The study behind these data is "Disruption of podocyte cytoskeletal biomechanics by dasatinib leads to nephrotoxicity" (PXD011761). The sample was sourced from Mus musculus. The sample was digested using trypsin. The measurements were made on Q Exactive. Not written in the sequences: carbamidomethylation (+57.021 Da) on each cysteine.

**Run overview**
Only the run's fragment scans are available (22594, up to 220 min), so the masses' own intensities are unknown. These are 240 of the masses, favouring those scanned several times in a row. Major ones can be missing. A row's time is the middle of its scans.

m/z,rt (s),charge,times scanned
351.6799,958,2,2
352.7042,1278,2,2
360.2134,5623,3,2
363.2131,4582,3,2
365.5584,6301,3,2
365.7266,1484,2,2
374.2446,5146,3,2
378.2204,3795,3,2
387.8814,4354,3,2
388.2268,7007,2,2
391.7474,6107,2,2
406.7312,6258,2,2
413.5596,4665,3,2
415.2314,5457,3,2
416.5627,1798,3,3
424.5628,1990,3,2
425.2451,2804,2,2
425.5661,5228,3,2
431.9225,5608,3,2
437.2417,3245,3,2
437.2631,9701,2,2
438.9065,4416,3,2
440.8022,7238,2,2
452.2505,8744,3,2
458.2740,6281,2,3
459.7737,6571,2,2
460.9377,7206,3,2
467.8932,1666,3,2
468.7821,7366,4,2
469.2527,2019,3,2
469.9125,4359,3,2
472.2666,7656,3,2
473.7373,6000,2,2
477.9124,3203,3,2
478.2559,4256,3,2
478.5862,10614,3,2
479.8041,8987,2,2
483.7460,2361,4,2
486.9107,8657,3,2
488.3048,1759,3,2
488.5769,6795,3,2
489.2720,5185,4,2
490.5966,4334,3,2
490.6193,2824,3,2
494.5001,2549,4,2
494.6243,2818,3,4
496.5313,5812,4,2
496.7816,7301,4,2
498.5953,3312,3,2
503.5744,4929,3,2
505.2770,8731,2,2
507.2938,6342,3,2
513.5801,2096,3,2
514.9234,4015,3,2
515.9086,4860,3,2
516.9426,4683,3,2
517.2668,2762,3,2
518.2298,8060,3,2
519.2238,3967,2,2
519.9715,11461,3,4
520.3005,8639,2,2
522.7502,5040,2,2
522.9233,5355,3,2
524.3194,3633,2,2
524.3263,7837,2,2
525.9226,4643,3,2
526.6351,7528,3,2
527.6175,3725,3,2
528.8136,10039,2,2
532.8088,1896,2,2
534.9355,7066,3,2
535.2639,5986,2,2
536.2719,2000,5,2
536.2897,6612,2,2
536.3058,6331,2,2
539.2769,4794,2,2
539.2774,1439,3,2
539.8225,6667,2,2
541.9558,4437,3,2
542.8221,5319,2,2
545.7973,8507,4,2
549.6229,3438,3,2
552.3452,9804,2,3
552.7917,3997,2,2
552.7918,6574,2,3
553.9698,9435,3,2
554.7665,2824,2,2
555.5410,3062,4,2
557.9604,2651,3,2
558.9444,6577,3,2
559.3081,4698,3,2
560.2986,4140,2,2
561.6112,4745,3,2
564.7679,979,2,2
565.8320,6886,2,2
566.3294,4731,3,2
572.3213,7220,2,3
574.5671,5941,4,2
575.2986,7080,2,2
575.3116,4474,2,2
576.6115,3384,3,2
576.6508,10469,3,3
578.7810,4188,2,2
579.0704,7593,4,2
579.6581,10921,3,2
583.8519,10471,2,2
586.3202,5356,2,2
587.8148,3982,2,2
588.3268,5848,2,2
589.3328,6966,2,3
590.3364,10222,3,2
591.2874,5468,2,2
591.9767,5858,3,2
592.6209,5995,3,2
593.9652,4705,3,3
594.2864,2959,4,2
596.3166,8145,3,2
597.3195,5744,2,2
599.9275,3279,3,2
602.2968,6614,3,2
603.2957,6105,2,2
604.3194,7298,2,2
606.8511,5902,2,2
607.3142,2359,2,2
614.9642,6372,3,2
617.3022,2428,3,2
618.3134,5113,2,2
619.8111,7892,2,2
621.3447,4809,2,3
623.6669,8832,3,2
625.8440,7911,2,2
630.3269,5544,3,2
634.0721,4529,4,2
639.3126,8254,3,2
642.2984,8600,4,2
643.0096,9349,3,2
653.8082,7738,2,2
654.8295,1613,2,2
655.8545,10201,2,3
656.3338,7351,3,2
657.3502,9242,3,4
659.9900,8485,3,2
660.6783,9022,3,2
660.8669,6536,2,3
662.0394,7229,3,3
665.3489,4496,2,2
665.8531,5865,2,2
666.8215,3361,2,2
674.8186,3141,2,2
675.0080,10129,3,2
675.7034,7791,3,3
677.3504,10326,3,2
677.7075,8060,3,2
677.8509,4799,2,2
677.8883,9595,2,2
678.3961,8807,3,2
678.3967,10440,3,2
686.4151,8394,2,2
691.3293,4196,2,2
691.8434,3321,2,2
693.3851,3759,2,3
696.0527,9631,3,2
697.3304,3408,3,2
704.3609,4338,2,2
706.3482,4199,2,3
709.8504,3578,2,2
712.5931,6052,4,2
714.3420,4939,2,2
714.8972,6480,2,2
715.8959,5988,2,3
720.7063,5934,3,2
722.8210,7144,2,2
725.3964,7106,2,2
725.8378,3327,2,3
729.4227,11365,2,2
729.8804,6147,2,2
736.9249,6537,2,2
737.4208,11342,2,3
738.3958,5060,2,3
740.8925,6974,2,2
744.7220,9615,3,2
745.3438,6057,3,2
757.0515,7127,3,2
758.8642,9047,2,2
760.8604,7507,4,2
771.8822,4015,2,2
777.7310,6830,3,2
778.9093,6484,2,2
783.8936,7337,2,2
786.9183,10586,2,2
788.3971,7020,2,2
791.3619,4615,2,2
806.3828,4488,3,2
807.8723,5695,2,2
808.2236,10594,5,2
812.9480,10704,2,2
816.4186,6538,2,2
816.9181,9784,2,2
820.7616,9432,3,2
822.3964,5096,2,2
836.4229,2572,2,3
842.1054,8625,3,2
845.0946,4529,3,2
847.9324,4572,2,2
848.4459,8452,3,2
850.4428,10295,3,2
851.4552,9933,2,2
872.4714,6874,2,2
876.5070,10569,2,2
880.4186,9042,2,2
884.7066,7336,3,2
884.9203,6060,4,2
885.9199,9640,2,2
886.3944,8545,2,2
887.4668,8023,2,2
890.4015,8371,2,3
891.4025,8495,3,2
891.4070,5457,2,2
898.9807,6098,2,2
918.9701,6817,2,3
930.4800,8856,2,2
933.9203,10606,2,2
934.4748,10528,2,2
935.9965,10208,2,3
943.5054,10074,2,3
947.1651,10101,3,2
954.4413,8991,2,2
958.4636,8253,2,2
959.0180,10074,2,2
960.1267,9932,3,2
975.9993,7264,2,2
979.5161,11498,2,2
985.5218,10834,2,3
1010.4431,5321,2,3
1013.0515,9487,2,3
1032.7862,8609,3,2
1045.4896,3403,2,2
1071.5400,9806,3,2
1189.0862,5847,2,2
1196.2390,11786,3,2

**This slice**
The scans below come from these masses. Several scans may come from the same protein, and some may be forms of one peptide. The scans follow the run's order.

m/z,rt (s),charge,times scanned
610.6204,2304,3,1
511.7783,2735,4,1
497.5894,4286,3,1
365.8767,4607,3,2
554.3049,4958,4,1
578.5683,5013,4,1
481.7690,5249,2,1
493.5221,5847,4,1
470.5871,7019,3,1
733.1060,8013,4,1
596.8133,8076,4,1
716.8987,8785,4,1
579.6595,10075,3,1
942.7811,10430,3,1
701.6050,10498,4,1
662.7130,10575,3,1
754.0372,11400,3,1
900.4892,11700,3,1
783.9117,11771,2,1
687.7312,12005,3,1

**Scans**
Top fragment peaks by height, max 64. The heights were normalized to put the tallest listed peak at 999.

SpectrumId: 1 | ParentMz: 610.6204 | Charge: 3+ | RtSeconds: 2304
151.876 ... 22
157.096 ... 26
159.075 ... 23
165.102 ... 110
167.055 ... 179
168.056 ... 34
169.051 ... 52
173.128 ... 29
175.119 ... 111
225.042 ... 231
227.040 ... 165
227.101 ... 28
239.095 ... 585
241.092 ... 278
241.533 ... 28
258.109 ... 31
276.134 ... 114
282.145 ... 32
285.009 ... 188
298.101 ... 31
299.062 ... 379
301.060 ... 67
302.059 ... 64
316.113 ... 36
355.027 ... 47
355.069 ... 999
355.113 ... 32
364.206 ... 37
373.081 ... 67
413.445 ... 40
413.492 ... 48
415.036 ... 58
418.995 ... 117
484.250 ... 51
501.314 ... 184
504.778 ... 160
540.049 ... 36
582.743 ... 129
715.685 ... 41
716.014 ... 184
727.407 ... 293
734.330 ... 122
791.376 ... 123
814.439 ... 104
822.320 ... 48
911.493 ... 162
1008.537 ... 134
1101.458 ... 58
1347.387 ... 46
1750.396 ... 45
Assignment: FQEQECPPSPEPTRK
P(correct): 90%
Explained peaks: b2 at 276.134, y6(2+) at 364.206, y4 at 501.314, y9(2+) at 504.778, y6 at 727.407, y7 at 814.439, y8 at 911.493, y9 at 1008.537

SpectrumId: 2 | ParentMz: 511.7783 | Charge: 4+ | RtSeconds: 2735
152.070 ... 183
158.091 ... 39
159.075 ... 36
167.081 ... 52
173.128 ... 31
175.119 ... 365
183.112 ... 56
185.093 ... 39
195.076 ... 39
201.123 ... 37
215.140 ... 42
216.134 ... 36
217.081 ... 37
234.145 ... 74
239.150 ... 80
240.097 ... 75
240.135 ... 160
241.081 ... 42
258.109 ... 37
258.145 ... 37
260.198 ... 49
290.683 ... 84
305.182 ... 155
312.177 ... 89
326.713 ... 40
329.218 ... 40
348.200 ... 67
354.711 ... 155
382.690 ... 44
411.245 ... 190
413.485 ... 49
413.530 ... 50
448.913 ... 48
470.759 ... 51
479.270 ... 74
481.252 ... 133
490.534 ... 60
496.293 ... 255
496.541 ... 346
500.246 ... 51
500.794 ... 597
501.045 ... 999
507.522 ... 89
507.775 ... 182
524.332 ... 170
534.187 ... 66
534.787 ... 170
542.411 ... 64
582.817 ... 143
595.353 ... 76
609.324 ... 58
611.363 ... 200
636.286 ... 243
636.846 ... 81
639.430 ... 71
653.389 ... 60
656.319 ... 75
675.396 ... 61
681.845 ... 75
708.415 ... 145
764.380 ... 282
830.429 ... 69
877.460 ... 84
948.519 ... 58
Assignment: KQKPSLEEQVIKESDASK
P(correct): 99%
Explained peaks: y2-18 at 216.134, y2 at 234.145, b2-18 at 239.150, b2-17 at 240.135, y3 at 305.182, y7(2+) at 382.690, b8(2+) at 470.759, parent-17(4+) at 507.522, parent-17(4+)+i at 507.775, b9(2+) at 534.787, y6 at 636.286, y12(2+) at 681.845, y7 at 764.380, y15(2+) at 830.429, y8 at 877.460

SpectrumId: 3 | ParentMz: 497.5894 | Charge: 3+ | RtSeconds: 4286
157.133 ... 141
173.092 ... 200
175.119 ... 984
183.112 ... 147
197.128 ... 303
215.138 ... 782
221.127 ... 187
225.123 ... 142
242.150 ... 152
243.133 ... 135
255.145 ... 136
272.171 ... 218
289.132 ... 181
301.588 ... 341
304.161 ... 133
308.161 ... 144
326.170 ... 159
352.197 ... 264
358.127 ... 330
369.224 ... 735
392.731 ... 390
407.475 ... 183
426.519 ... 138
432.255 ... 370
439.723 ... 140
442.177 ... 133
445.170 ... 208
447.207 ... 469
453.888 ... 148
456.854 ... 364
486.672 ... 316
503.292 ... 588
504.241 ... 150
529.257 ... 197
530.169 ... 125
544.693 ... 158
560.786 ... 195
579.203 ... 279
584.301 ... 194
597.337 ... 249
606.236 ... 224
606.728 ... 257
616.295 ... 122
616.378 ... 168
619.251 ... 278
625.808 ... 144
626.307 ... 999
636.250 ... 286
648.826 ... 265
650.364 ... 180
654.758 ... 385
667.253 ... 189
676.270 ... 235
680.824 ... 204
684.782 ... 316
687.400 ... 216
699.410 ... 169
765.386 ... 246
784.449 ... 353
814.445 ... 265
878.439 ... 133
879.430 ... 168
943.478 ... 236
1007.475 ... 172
Assignment: IQELEDM(ox)LAKER
P(correct): 99%
Explained peaks: y1 at 175.119, b2-17 at 225.123, b2 at 242.150, y2 at 304.161, y3 at 432.255, y7(2+) at 439.723, y4 at 503.292, y8(2+) at 504.241, y9(2+) at 560.786, y5 at 616.378, y11-17(2+) at 680.824, y6-64 at 699.410, y7-64 at 814.445, y7 at 878.439, y8-64 at 943.478, y8 at 1007.475

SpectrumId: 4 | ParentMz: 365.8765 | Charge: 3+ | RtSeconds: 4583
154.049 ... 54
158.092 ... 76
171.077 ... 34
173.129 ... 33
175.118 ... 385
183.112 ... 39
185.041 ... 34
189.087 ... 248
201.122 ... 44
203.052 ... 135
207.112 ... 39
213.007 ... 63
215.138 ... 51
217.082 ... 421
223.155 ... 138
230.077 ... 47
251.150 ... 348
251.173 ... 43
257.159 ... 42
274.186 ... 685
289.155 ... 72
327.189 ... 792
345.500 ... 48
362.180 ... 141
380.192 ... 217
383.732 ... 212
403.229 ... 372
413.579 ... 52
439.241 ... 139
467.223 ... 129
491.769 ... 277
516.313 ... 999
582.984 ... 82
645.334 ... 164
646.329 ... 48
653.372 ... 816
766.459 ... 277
Assignment: LSELHLEVR
P(correct): 99%
Explained peaks: y1-17 at 158.092, a2 at 173.129, y1 at 175.118, b2-18 at 183.112, int. SE-28 at 189.087, b2 at 201.122, int. SE at 217.082, int. LH-28 at 223.155, int. LH at 251.150, y2-17 at 257.159, y2 at 274.186, y5(2+) at 327.189, int. ELH-18 at 362.180, int. ELH at 380.192, y6(2+) at 383.732, y3 at 403.229, int. SELH at 467.223, y8(2+) at 491.769, y4 at 516.313, y5 at 653.372, y6 at 766.459

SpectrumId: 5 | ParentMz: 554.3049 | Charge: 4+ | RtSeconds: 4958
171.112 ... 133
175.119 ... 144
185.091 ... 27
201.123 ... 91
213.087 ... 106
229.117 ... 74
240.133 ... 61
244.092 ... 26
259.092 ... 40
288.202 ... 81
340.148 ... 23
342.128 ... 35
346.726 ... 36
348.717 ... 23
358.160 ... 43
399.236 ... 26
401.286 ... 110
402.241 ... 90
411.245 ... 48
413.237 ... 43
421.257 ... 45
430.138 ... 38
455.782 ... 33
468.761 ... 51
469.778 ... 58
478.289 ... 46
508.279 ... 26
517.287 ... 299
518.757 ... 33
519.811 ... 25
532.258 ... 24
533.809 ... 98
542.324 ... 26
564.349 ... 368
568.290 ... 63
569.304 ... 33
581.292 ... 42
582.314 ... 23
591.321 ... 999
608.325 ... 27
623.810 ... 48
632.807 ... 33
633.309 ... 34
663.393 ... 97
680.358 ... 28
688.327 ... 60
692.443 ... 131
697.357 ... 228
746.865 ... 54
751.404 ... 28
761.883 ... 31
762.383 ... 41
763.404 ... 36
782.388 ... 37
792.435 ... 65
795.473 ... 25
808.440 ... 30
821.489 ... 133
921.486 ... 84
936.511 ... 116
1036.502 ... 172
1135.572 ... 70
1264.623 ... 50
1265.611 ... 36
Assignment: SRRPQVTLQDPDEKYLLR
P(correct): 99%
Explained peaks: y1 at 175.119, int. DP-28 at 185.091, int. VT at 201.123, int. DP at 213.087, int. QD at 244.092, y2 at 288.202, int. PDE at 342.128, y5(2+) at 346.726, y3 at 401.286, y6-18(2+) at 402.241, y6(2+) at 411.245, b7(2+) at 413.237, y7(2+) at 468.761, b8(2+) at 469.778, y8-18(2+) at 508.279, y8(2+) at 517.287, b9(2+) at 533.809, y4 at 564.349, b10-18(2+) at 582.314, b10(2+) at 591.321, b5-17 at 608.325, y5 at 692.443, b12(2+) at 697.357, b13(2+) at 761.883, b13(2+)+i at 762.383, b7-17 at 808.440, y6 at 821.489, y7 at 936.511

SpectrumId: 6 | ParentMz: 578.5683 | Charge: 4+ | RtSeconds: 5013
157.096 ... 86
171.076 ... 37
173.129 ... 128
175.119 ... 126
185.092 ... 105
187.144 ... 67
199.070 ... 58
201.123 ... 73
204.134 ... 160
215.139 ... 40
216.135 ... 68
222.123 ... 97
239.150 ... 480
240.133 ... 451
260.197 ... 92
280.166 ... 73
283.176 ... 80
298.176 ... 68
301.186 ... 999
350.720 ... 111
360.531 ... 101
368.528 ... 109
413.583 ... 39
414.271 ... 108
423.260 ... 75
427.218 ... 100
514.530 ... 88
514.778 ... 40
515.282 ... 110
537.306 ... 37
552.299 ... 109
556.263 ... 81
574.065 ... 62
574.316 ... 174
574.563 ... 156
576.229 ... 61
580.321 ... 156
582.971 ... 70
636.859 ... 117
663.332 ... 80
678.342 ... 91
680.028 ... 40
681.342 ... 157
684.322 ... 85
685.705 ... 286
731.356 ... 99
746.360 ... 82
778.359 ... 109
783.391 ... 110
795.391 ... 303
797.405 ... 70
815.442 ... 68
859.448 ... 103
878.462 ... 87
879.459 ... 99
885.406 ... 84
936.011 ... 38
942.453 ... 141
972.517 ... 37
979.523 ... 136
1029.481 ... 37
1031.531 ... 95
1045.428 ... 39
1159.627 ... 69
Assignment: QKPSLEEQVIKESDASKIPGK
P(correct): 99%
Explained peaks: int. PS-28 at 157.096, int. SL-28 at 173.129, int. PS at 185.092, int. SL at 201.123, y2 at 204.134, int. SK at 216.135, b2-18 at 239.150, b2-17 at 240.133, int. PSL-18 at 280.166, y3-18 at 283.176, int. PSL at 298.176, y3 at 301.186, y7(2+) at 350.720, y4 at 414.271, int. PSLE at 427.218, y19(4+) at 514.530, y19(4+)+i at 514.778, b5-17 at 537.306, int. PSLEE at 556.263, parent-18(4+) at 574.065, parent-17(4+) at 574.316, parent-17(4+)+i at 574.563, y11(2+) at 580.321, y12(2+) at 636.859, int. PSLEEQ at 684.322, y19(3+) at 685.705, b7-17 at 795.391, b14-18(2+) at 797.405, y16(2+) at 879.459, y17(2+) at 936.011, y18(2+) at 979.523, y10 at 1031.531, y11 at 1159.627

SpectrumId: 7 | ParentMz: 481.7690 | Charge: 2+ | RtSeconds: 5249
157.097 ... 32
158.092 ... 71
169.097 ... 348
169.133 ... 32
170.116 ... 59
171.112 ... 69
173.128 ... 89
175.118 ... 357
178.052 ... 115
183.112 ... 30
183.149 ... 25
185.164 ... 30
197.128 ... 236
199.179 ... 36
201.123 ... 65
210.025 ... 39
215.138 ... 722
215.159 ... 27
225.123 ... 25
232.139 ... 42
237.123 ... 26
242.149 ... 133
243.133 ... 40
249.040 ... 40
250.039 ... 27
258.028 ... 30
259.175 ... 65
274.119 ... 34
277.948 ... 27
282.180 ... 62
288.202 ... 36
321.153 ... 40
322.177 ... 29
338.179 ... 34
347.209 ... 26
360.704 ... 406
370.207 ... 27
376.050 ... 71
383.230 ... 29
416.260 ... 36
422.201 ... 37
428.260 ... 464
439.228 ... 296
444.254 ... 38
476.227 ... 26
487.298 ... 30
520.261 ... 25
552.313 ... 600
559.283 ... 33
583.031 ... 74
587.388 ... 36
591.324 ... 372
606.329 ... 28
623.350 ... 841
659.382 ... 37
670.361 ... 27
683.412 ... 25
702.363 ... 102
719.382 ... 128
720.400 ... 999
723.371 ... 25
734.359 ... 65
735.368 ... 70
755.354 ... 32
Assignment: EIPAITYR
P(correct): 99%
Explained peaks: y1-17 at 158.092, int. PA at 169.097, y1 at 175.118, a2 at 215.138, b2-18 at 225.123, b2 at 243.133, int. IPA at 282.180, y2-17 at 321.153, b3-18 at 322.177, y2 at 338.179, y6(2+) at 360.704, int. PAIT at 383.230, y3-17 at 422.201, y3 at 439.228, y4 at 552.313, y5 at 623.350, y6 at 720.400

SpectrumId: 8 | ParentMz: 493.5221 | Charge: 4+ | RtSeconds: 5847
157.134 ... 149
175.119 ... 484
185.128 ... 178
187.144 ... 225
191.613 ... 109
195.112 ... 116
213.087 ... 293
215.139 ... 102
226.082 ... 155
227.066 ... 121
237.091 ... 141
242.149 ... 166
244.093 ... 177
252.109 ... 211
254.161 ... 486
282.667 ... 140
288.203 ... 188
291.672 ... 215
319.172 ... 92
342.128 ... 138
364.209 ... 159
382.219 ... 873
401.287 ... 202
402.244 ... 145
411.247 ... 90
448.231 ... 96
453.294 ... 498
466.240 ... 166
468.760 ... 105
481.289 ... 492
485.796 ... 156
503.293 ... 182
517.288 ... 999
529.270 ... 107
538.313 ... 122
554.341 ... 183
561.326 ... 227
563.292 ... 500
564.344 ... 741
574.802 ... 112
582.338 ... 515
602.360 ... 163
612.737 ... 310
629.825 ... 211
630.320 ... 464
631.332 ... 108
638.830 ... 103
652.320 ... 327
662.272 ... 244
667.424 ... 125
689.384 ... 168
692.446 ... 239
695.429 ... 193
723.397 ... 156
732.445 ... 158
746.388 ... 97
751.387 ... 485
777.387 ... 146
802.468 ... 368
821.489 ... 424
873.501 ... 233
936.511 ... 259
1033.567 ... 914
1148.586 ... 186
Compared with scan 5, this peptide measures about 243.13 Da lighter. Shared peaks include that scan's y2, y3, y5, y6, y6(2+), y7, y7(2+) and y8(2+). Shifted by that mass, divided by the ion's charge: scan 5's b7(2+) to 291.672 (b5(2+) here).
Assignment: RPQVTLQDPDEKYLLR
P(correct): 99%
Explained peaks: y1 at 175.119, int. TL-28 at 187.144, b3(2+) at 191.613, int. DP at 213.087, int. TL at 215.139, int. LQ at 242.149, int. QD at 244.093, b2 at 254.161, b5-18(2+) at 282.667, y2 at 288.203, b5(2+) at 291.672, int. PDE at 342.128, b3-18 at 364.209, b3 at 382.219, y3 at 401.287, y6-18(2+) at 402.244, y6(2+) at 411.247, a4 at 453.294, y7(2+) at 468.760, b4 at 481.289, y8(2+) at 517.288, a5 at 554.341, y9(2+) at 574.802, b5 at 582.338, y10-18(2+) at 629.825, y10-17(2+) at 630.320, y10(2+) at 638.830, y5 at 692.446, b13-17(2+) at 777.387, y6 at 821.489, y7 at 936.511, y8 at 1033.567, y9 at 1148.586

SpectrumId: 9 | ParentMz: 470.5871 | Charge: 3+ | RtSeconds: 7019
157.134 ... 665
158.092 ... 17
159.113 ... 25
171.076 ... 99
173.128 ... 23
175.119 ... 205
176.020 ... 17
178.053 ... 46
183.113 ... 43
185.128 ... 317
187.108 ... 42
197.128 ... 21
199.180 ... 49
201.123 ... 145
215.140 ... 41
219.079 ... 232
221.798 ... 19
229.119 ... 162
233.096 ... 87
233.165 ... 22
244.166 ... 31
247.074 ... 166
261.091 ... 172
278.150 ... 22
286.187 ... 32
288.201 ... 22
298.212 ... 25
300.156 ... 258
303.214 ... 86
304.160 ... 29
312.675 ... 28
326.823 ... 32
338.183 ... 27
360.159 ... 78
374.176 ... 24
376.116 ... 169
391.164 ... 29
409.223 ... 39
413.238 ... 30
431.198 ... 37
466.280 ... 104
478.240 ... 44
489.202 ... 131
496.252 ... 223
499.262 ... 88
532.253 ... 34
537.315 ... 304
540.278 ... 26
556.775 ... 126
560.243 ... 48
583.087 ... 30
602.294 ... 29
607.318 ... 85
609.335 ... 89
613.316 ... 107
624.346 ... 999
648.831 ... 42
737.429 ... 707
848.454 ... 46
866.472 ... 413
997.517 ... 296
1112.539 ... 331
Assignment: LALDMEISAYRK
P(correct): 99%
Explained peaks: a2 at 157.134, int. IS-28 at 173.128, int. IS-18 at 183.113, b2 at 185.128, int. IS at 201.123, int. DM-28 at 219.079, int. LD at 229.119, int. ME-28 at 233.096, int. DM at 247.074, int. ME at 261.091, y2-17 at 286.187, b3 at 298.212, int. ALD at 300.156, y2 at 303.214, y5-17(2+) at 304.160, y5(2+) at 312.675, int. LDM at 360.159, int. MEI at 374.176, int. DME at 376.116, b4 at 413.238, int. ALDM at 431.198, y3 at 466.280, int. SAYR at 478.240, int. LDME at 489.202, y8(2+) at 499.262, y4 at 537.315, y9(2+) at 556.775, y5-17 at 607.318, y10(2+) at 613.316, y5 at 624.346, y11(2+) at 648.831, y6 at 737.429, y7-18 at 848.454, y7 at 866.472, y8 at 997.517, y9 at 1112.539

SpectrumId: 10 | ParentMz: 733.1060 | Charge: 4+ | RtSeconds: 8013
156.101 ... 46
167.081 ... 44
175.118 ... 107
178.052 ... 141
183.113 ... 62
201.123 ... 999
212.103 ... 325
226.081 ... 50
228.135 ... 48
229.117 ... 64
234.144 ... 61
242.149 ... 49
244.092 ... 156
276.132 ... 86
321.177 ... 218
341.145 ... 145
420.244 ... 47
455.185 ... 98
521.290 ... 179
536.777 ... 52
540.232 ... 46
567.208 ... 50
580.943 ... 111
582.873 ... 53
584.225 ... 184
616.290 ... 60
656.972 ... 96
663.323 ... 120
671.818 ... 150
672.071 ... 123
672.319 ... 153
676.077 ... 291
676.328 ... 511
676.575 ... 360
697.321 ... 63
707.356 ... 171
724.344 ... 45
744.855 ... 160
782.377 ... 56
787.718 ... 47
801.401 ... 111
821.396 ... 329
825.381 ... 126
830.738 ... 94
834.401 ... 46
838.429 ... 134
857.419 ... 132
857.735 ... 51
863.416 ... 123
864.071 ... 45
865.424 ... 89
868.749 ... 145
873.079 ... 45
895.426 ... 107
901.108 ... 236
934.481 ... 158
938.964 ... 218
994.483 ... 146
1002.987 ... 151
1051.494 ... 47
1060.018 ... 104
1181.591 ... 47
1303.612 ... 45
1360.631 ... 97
Assignment: DIPNENELQFQIKECHLNADTVSSK
P(correct): 99%
Explained peaks: a2 at 201.123, int. PN at 212.103, int. NE-18 at 226.081, int. LN at 228.135, b2 at 229.117, y2 at 234.144, int. LQ at 242.149, int. NE at 244.092, int. QF at 276.132, y3 at 321.177, int. PNE at 341.145, y4 at 420.244, int. PNEN at 455.185, y5 at 521.290, int. PNENE at 584.225, y11(2+) at 616.290, y23(4+) at 676.077, y23(4+)+i at 676.328, y23(4+)+2i at 676.575, y7 at 707.356, y13(2+) at 744.855, y20(3+) at 787.718, y14(2+) at 801.401, y8 at 821.396, y21(3+) at 830.738, y15(2+) at 865.424, y22(3+) at 868.749, y23(3+) at 901.108, y9 at 934.481, y16(2+) at 938.964, y17-17(2+) at 994.483, y17(2+) at 1002.987, y12 at 1360.631

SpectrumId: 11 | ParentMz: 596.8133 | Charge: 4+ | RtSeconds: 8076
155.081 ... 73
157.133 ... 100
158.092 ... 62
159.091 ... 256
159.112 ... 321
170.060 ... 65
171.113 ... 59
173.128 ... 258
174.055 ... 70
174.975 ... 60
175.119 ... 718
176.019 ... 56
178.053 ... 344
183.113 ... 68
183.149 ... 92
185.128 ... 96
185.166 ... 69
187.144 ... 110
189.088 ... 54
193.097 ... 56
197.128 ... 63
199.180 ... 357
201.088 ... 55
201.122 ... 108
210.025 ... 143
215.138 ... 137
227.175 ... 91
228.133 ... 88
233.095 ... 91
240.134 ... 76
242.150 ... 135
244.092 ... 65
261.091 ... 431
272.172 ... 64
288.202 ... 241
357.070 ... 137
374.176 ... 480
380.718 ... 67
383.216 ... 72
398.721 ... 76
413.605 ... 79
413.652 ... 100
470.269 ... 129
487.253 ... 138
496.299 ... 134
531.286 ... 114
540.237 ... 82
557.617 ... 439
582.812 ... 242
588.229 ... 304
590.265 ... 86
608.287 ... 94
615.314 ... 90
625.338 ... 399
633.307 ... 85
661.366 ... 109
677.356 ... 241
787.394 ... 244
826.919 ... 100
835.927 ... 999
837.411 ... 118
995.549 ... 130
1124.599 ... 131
Assignment: MEIIQVPGYTQEEKIEIAHR
P(correct): 99%
Explained peaks: int. PG at 155.081, int. IA-28 at 157.133, y1-17 at 158.092, y1 at 175.119, int. IA at 185.128, int. VP at 197.128, int. II-28 at 199.180, int. II at 227.175, int. QV at 228.133, a2 at 233.095, int. IQ at 242.150, b2 at 261.091, b3 at 374.176, y3 at 383.216, b4 at 487.253, y4 at 496.299, y14(3+) at 557.617, b5 at 615.314, y5 at 625.338, y11(2+) at 677.356, y13(2+) at 787.394, y14-18(2+) at 826.919, y14(2+) at 835.927, y8 at 995.549, y9 at 1124.599

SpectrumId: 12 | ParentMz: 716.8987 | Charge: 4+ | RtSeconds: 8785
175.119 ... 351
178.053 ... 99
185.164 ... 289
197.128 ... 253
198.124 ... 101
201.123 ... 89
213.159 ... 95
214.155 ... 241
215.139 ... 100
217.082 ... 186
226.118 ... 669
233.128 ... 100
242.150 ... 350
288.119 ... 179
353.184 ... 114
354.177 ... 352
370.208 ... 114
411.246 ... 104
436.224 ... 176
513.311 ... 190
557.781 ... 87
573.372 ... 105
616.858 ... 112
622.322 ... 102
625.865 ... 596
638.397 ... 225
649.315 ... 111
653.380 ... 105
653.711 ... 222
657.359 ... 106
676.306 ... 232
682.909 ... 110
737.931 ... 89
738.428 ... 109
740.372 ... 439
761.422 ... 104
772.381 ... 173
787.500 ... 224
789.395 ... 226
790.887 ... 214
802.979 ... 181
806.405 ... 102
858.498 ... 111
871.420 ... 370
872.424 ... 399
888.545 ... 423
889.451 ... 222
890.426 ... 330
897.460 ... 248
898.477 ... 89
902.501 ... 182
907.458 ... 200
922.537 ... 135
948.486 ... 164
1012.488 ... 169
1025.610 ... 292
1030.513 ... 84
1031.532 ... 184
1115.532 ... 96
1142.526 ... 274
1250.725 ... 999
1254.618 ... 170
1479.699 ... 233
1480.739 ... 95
Assignment: QLEQHGLTPQQIQIPQHTTLAIITR
P(correct): 90%
Explained peaks: y1 at 175.119, int. LT-18 at 197.128, int. PQ-28 at 198.124, a2 at 214.155, int. LT at 215.139, int. PQ at 226.118, b2 at 242.150, b3-18 at 353.184, int. PQQ at 354.177, int. QQI at 370.208, y9(2+) at 513.311, b10-18(2+) at 557.781, y5 at 573.372, y11-18(2+) at 616.858, y11(2+) at 625.865, y17(3+) at 653.380, y17(3+)+i at 653.711, b6-17 at 676.306, y13-17(2+) at 737.931, y13-17(2+)+i at 738.428, y7 at 787.500, b7-17 at 789.395, y14(2+) at 802.979, b7 at 806.405, y15-17(2+) at 858.498, y8 at 888.545, b8-18 at 889.451, b8-17 at 890.426, b8 at 907.458, y16-17(2+) at 922.537, y9 at 1025.610, b10-17 at 1115.532, y11 at 1250.725

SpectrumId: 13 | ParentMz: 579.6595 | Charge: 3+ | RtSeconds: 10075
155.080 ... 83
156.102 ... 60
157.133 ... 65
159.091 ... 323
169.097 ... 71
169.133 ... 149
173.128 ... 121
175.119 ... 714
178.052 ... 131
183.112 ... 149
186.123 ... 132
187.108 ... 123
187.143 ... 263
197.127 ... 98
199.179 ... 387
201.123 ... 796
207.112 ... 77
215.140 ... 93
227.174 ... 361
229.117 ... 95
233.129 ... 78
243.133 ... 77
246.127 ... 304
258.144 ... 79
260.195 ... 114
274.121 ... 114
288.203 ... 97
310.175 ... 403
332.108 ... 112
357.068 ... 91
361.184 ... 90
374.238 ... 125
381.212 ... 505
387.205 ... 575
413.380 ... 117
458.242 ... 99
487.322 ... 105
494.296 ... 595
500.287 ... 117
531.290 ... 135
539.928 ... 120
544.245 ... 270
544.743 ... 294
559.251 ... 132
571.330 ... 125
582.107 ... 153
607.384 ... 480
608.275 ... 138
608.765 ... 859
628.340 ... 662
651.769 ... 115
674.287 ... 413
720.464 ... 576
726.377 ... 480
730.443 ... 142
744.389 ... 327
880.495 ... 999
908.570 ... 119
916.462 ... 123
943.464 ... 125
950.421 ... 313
Assignment: GKQSLETICLLLAYK
P(correct): 99%
Explained peaks: b2-17 at 169.097, b2 at 186.123, y2 at 310.175, y3 at 381.212, int. ICL at 387.205, y4 at 494.296, int. ICLL at 500.287, y5 at 607.384, y6 at 720.464, b7-18 at 726.377, b7 at 744.389, y7 at 880.495

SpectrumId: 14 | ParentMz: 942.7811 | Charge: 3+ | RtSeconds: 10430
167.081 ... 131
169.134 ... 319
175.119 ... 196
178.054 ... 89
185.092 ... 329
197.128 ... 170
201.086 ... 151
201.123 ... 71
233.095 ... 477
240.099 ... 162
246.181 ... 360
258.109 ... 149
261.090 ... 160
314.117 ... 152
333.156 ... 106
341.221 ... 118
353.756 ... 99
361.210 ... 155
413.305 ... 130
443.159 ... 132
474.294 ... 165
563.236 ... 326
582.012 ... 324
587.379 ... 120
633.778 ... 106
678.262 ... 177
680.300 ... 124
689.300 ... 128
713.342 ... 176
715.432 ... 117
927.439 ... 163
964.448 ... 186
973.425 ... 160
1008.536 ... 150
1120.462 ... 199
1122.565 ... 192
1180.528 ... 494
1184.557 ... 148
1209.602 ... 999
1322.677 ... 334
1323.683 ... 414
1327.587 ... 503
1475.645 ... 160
Assignment: EMAEIRDQM(ox)QQQLSDYEQLLDVK
P(correct): 99%
Explained peaks: int. AE at 201.086, int. LS at 201.123, a2 at 233.095, int. EQ-18 at 240.099, y2 at 246.181, int. EQ at 258.109, b2 at 261.090, b3-18 at 314.117, y3 at 361.210, b4-18 at 443.159, y4 at 474.294, y5 at 587.379, b11-17(2+) at 680.300, b6-17 at 713.342, y6 at 715.432, y15(2+) at 927.439, b8 at 973.425, b9 at 1120.462, y9 at 1122.565, y10 at 1209.602, y11 at 1322.677, y11+i at 1323.683

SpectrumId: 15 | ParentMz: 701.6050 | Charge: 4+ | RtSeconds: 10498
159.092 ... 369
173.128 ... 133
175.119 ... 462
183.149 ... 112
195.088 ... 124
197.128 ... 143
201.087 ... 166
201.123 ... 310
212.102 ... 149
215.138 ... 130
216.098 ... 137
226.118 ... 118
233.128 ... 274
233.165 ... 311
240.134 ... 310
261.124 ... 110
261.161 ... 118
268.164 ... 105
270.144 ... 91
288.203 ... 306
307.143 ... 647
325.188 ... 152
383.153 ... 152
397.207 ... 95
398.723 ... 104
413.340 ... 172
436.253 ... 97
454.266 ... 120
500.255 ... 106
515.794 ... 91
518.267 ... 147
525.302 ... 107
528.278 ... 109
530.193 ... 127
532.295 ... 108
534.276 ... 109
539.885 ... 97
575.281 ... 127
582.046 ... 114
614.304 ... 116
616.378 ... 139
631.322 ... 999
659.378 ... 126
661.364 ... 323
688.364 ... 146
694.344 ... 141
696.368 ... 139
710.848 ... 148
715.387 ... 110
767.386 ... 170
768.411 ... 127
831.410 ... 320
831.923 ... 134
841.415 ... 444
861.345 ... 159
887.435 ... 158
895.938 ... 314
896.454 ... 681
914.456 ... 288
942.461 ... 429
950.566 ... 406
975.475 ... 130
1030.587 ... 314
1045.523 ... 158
Assignment: EKPYPVAEVEQLDRLEEFPNICK
P(correct): 99%
Explained peaks: b2-18 at 240.134, int. PVA at 268.164, y2 at 307.143, int. PNI at 325.188, int. PVAE at 397.207, b4-18 at 500.255, b4 at 518.267, int. RLEE at 528.278, y4 at 534.276, y9(2+) at 575.281, y5-17 at 614.304, y5 at 631.322, b6-18 at 696.368, y11(2+) at 710.848, y12(2+) at 767.386, y13(2+) at 831.410, y14-17(2+) at 887.435, y14(2+) at 895.938, b8-18 at 896.454, b8 at 914.456, y17(2+) at 1045.523

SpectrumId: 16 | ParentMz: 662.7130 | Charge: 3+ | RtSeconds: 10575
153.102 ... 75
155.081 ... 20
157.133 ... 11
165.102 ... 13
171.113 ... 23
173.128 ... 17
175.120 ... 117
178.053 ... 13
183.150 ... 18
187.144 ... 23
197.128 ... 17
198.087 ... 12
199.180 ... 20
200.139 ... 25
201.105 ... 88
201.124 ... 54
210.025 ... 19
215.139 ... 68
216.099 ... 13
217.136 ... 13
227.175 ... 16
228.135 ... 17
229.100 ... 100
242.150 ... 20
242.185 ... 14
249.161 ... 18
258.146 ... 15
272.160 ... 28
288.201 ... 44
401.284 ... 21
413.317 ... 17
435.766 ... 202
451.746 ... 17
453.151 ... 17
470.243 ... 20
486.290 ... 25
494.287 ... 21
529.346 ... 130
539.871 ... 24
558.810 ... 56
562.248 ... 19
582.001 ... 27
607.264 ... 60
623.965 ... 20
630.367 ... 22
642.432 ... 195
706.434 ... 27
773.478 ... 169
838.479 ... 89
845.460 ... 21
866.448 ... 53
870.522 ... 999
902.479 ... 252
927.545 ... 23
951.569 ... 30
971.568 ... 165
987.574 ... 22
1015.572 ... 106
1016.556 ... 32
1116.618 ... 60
Assignment: KLGM(ox)IAGGTGITPMLQLIR
P(correct): 99%
Explained peaks: int. LG at 171.113, y1 at 175.120, int. IT-28 at 187.144, int. IT-18 at 197.128, int. GGT-18 at 198.087, int. LI-28 at 199.180, int. PM-28 at 201.105, int. IT at 215.139, int. GGT at 216.099, int. LI at 227.175, int. PM at 229.100, int. LQ at 242.150, b2 at 242.185, int. TGI at 272.160, y2 at 288.201, y3 at 401.284, y7(2+) at 435.766, b10(2+) at 451.746, int. PMLQ at 470.243, y8(2+) at 486.290, y4 at 529.346, b12(2+) at 558.810, b6 at 630.367, y5 at 642.432, y6 at 773.478, b10-64 at 838.479, b9 at 845.460, y7 at 870.522, b10 at 902.479, b11-64 at 951.569, y8 at 971.568, a11 at 987.574, b11 at 1015.572, b12 at 1116.618

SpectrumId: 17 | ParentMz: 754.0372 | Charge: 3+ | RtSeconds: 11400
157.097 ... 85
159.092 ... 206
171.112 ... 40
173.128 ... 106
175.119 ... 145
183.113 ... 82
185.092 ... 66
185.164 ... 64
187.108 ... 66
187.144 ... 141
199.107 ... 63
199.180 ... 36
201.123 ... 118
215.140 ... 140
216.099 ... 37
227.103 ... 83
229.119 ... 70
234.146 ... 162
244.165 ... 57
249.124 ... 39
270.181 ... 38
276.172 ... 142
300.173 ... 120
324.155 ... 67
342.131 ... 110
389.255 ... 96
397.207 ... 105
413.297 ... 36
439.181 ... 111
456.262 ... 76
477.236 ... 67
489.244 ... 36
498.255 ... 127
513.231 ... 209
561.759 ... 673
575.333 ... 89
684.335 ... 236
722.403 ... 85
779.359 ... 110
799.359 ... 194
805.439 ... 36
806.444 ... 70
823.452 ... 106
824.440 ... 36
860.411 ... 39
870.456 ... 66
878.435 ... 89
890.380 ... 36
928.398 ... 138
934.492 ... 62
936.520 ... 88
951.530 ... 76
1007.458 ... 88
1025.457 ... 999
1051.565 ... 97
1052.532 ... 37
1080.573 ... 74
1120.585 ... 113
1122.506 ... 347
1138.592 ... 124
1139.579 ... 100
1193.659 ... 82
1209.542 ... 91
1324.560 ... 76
Assignment: FKLWFTLDSPPEDWTYSK
P(correct): 99%
Explained peaks: int. SP-28 at 157.097, immonium W at 159.092, int. SP at 185.092, int. TL-28 at 187.144, y3(2+) at 199.107, int. LD-28 at 201.123, int. TL at 215.140, int. PE at 227.103, int. LD at 229.119, y2 at 234.146, int. FT at 249.124, b2 at 276.172, int. LW at 300.173, int. PPE at 324.155, int. PED at 342.131, b3 at 389.255, y3 at 397.207, int. PPED at 439.181, int. FTLD at 477.236, y4 at 498.255, y8(2+) at 513.231, y9(2+) at 561.759, b4 at 575.333, y5 at 684.335, b5 at 722.403, y6 at 799.359, b6-18 at 805.439, b6 at 823.452, y7 at 928.398, y8-18 at 1007.458, y8 at 1025.457, b8 at 1051.565, b9-18 at 1120.585, y9 at 1122.506, b9 at 1138.592, y10 at 1209.542, y11 at 1324.560

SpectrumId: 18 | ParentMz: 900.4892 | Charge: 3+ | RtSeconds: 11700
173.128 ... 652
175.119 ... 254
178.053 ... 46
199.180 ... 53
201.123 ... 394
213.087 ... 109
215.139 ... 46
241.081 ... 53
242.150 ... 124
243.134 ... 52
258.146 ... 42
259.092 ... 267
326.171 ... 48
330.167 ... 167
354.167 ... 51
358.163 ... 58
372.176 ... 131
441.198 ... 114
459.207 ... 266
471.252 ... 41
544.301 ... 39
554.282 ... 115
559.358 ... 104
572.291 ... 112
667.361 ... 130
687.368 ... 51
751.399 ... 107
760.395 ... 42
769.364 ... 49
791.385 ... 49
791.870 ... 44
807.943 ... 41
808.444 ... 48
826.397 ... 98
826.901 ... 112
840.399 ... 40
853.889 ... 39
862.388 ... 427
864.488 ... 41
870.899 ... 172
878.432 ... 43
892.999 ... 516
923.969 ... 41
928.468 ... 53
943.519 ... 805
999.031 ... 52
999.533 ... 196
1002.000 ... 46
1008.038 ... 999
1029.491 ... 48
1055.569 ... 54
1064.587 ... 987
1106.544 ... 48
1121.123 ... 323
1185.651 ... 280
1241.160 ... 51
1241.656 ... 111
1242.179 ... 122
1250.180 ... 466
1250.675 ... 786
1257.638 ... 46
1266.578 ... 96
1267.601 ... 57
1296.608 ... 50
Assignment: TVEELLETGLIQVATREEELSAIR
P(correct): 99%
Explained peaks: a2 at 173.128, y1 at 175.119, b2 at 201.123, int. EL-28 at 215.139, int. EE-18 at 241.081, int. IQ at 242.150, int. EL at 243.134, int. EE at 259.092, b3 at 330.167, int. EEL-18 at 354.167, int. VEE at 358.163, int. EEL at 372.176, b4-18 at 441.198, b4 at 459.207, a5 at 544.301, b5-18 at 554.282, y5 at 559.358, b5 at 572.291, b6-18 at 667.361, y12(2+) at 687.368, y13(2+) at 751.399, y14(2+) at 807.943, y14(2+)+i at 808.444, y15(2+) at 864.488, y16(2+) at 892.999, y8-18 at 928.468, y17(2+) at 943.519, y18-18(2+) at 999.031, y18-17(2+) at 999.533, y18(2+) at 1008.038, y19-18(2+) at 1055.569, y19(2+) at 1064.587, y20(2+) at 1121.123, y21(2+) at 1185.651, y22-18(2+) at 1241.160, y22-17(2+) at 1241.656, y22(2+) at 1250.180, y22(2+)+i at 1250.675, y11-17 at 1257.638

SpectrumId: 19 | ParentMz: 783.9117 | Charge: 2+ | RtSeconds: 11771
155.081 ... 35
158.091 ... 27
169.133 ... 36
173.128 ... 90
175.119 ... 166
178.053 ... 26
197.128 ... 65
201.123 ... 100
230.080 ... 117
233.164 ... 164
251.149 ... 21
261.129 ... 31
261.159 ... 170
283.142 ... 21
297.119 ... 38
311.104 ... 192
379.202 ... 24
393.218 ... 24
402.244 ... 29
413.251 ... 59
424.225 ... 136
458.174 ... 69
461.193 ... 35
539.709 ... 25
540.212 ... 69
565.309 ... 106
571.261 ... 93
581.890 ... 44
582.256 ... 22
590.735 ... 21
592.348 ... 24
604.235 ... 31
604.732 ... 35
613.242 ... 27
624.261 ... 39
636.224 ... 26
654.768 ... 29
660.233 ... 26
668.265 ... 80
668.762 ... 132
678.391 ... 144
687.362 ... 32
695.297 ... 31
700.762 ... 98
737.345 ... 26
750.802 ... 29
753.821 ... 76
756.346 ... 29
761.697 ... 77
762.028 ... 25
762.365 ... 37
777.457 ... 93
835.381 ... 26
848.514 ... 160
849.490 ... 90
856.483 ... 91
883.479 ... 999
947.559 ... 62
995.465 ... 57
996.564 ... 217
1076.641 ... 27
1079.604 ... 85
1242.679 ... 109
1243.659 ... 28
Assignment: LFYM(ox)IPVFFAFR
P(correct): 99%
Explained peaks: y1-17 at 158.091, y1 at 175.119, a2 at 233.164, b2 at 261.159, y3 at 393.218, b3 at 424.225, int. FYM(ox) at 458.174, b4 at 571.261, y5 at 687.362, y7 at 883.479, y8 at 996.564, y9-64 at 1079.604

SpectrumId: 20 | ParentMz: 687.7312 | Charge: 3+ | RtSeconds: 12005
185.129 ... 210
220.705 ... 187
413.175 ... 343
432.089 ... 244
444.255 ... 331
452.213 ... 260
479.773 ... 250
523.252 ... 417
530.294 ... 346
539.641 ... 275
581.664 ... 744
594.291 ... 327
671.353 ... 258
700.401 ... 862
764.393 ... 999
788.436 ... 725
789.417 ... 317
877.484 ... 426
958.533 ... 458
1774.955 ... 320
Assignment: IAAQGFTVVAILLGLAASAM(ox)K
P(correct): 90%
Explained peaks: b2 at 185.129, y4 at 452.213, y5 at 523.252, y6-64 at 530.294, y6 at 594.291, b7-18 at 671.353, y8-64 at 700.401, y8 at 764.393, b8 at 788.436, y9 at 877.484, b10 at 958.533

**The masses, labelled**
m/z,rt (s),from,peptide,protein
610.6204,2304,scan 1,FQEQECPPSPEPTRK,Rras2
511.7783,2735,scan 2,KQKPSLEEQVIKESDASK,Ktn1
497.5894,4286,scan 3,IQELEDM(ox)LAKER,Lmnb1
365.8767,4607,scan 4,LSELHLEVR,Pacsin3
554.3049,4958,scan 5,SRRPQVTLQDPDEKYLLR,Cyb5r1
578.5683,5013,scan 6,QKPSLEEQVIKESDASKIPGK,Ktn1
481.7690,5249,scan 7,EIPAITYR,Svep1
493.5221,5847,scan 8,RPQVTLQDPDEKYLLR,Cyb5r1
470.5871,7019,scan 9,LALDMEISAYRK,Lmnb1 (or a close relative)
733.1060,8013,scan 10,DIPNENELQFQIKECHLNADTVSSK,Ap2b1
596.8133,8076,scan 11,MEIIQVPGYTQEEKIEIAHR,Lonp2
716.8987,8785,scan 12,QLEQHGLTPQQIQIPQHTTLAIITR,Lonp2
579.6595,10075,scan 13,GKQSLETICLLLAYK,Ppp1ca (or a close relative)
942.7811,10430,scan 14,EMAEIRDQM(ox)QQQLSDYEQLLDVK,Lmnb1
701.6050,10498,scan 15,EKPYPVAEVEQLDRLEEFPNICK,Lonp2
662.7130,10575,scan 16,KLGM(ox)IAGGTGITPMLQLIR,Cyb5r1
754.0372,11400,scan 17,FKLWFTLDSPPEDWTYSK,Cyb5r1
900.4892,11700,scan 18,TVEELLETGLIQVATREEELSAIR,Ktn1
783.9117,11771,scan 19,LFYM(ox)IPVFFAFR,Mboat7
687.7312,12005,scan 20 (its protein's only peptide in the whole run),IAAQGFTVVAILLGLAASAM(ox)K,Higd2a (rests on one peptide)

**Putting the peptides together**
- Scans 2, 6 and 18: 3 peptides of Kinectin (Ktn1, Q61595). These scans cover residues 120-141 and 749-772 of its 1327 residues.
- Scans 3, 9 and 14: 3 peptides of Lamin-B1 (Lmnb1, P14733). These scans cover residues 322-333 and 346-380 of its 588 residues. 1 of the peptides could also come from a close relative.
- Scans 5, 8, 16 and 17: 4 peptides of NADH-cytochrome b5 reductase 1 (Cyb5r1, Q9DB73). These scans cover residues 33-50, 178-196 and 237-254 of its 305 residues.
- Scans 11, 12 and 15: 3 peptides of Lon protease homolog 2, peroxisomal (Lonp2, Q9DBN5). These scans cover residues 116-138, 505-524 and 530-554 of its 852 residues.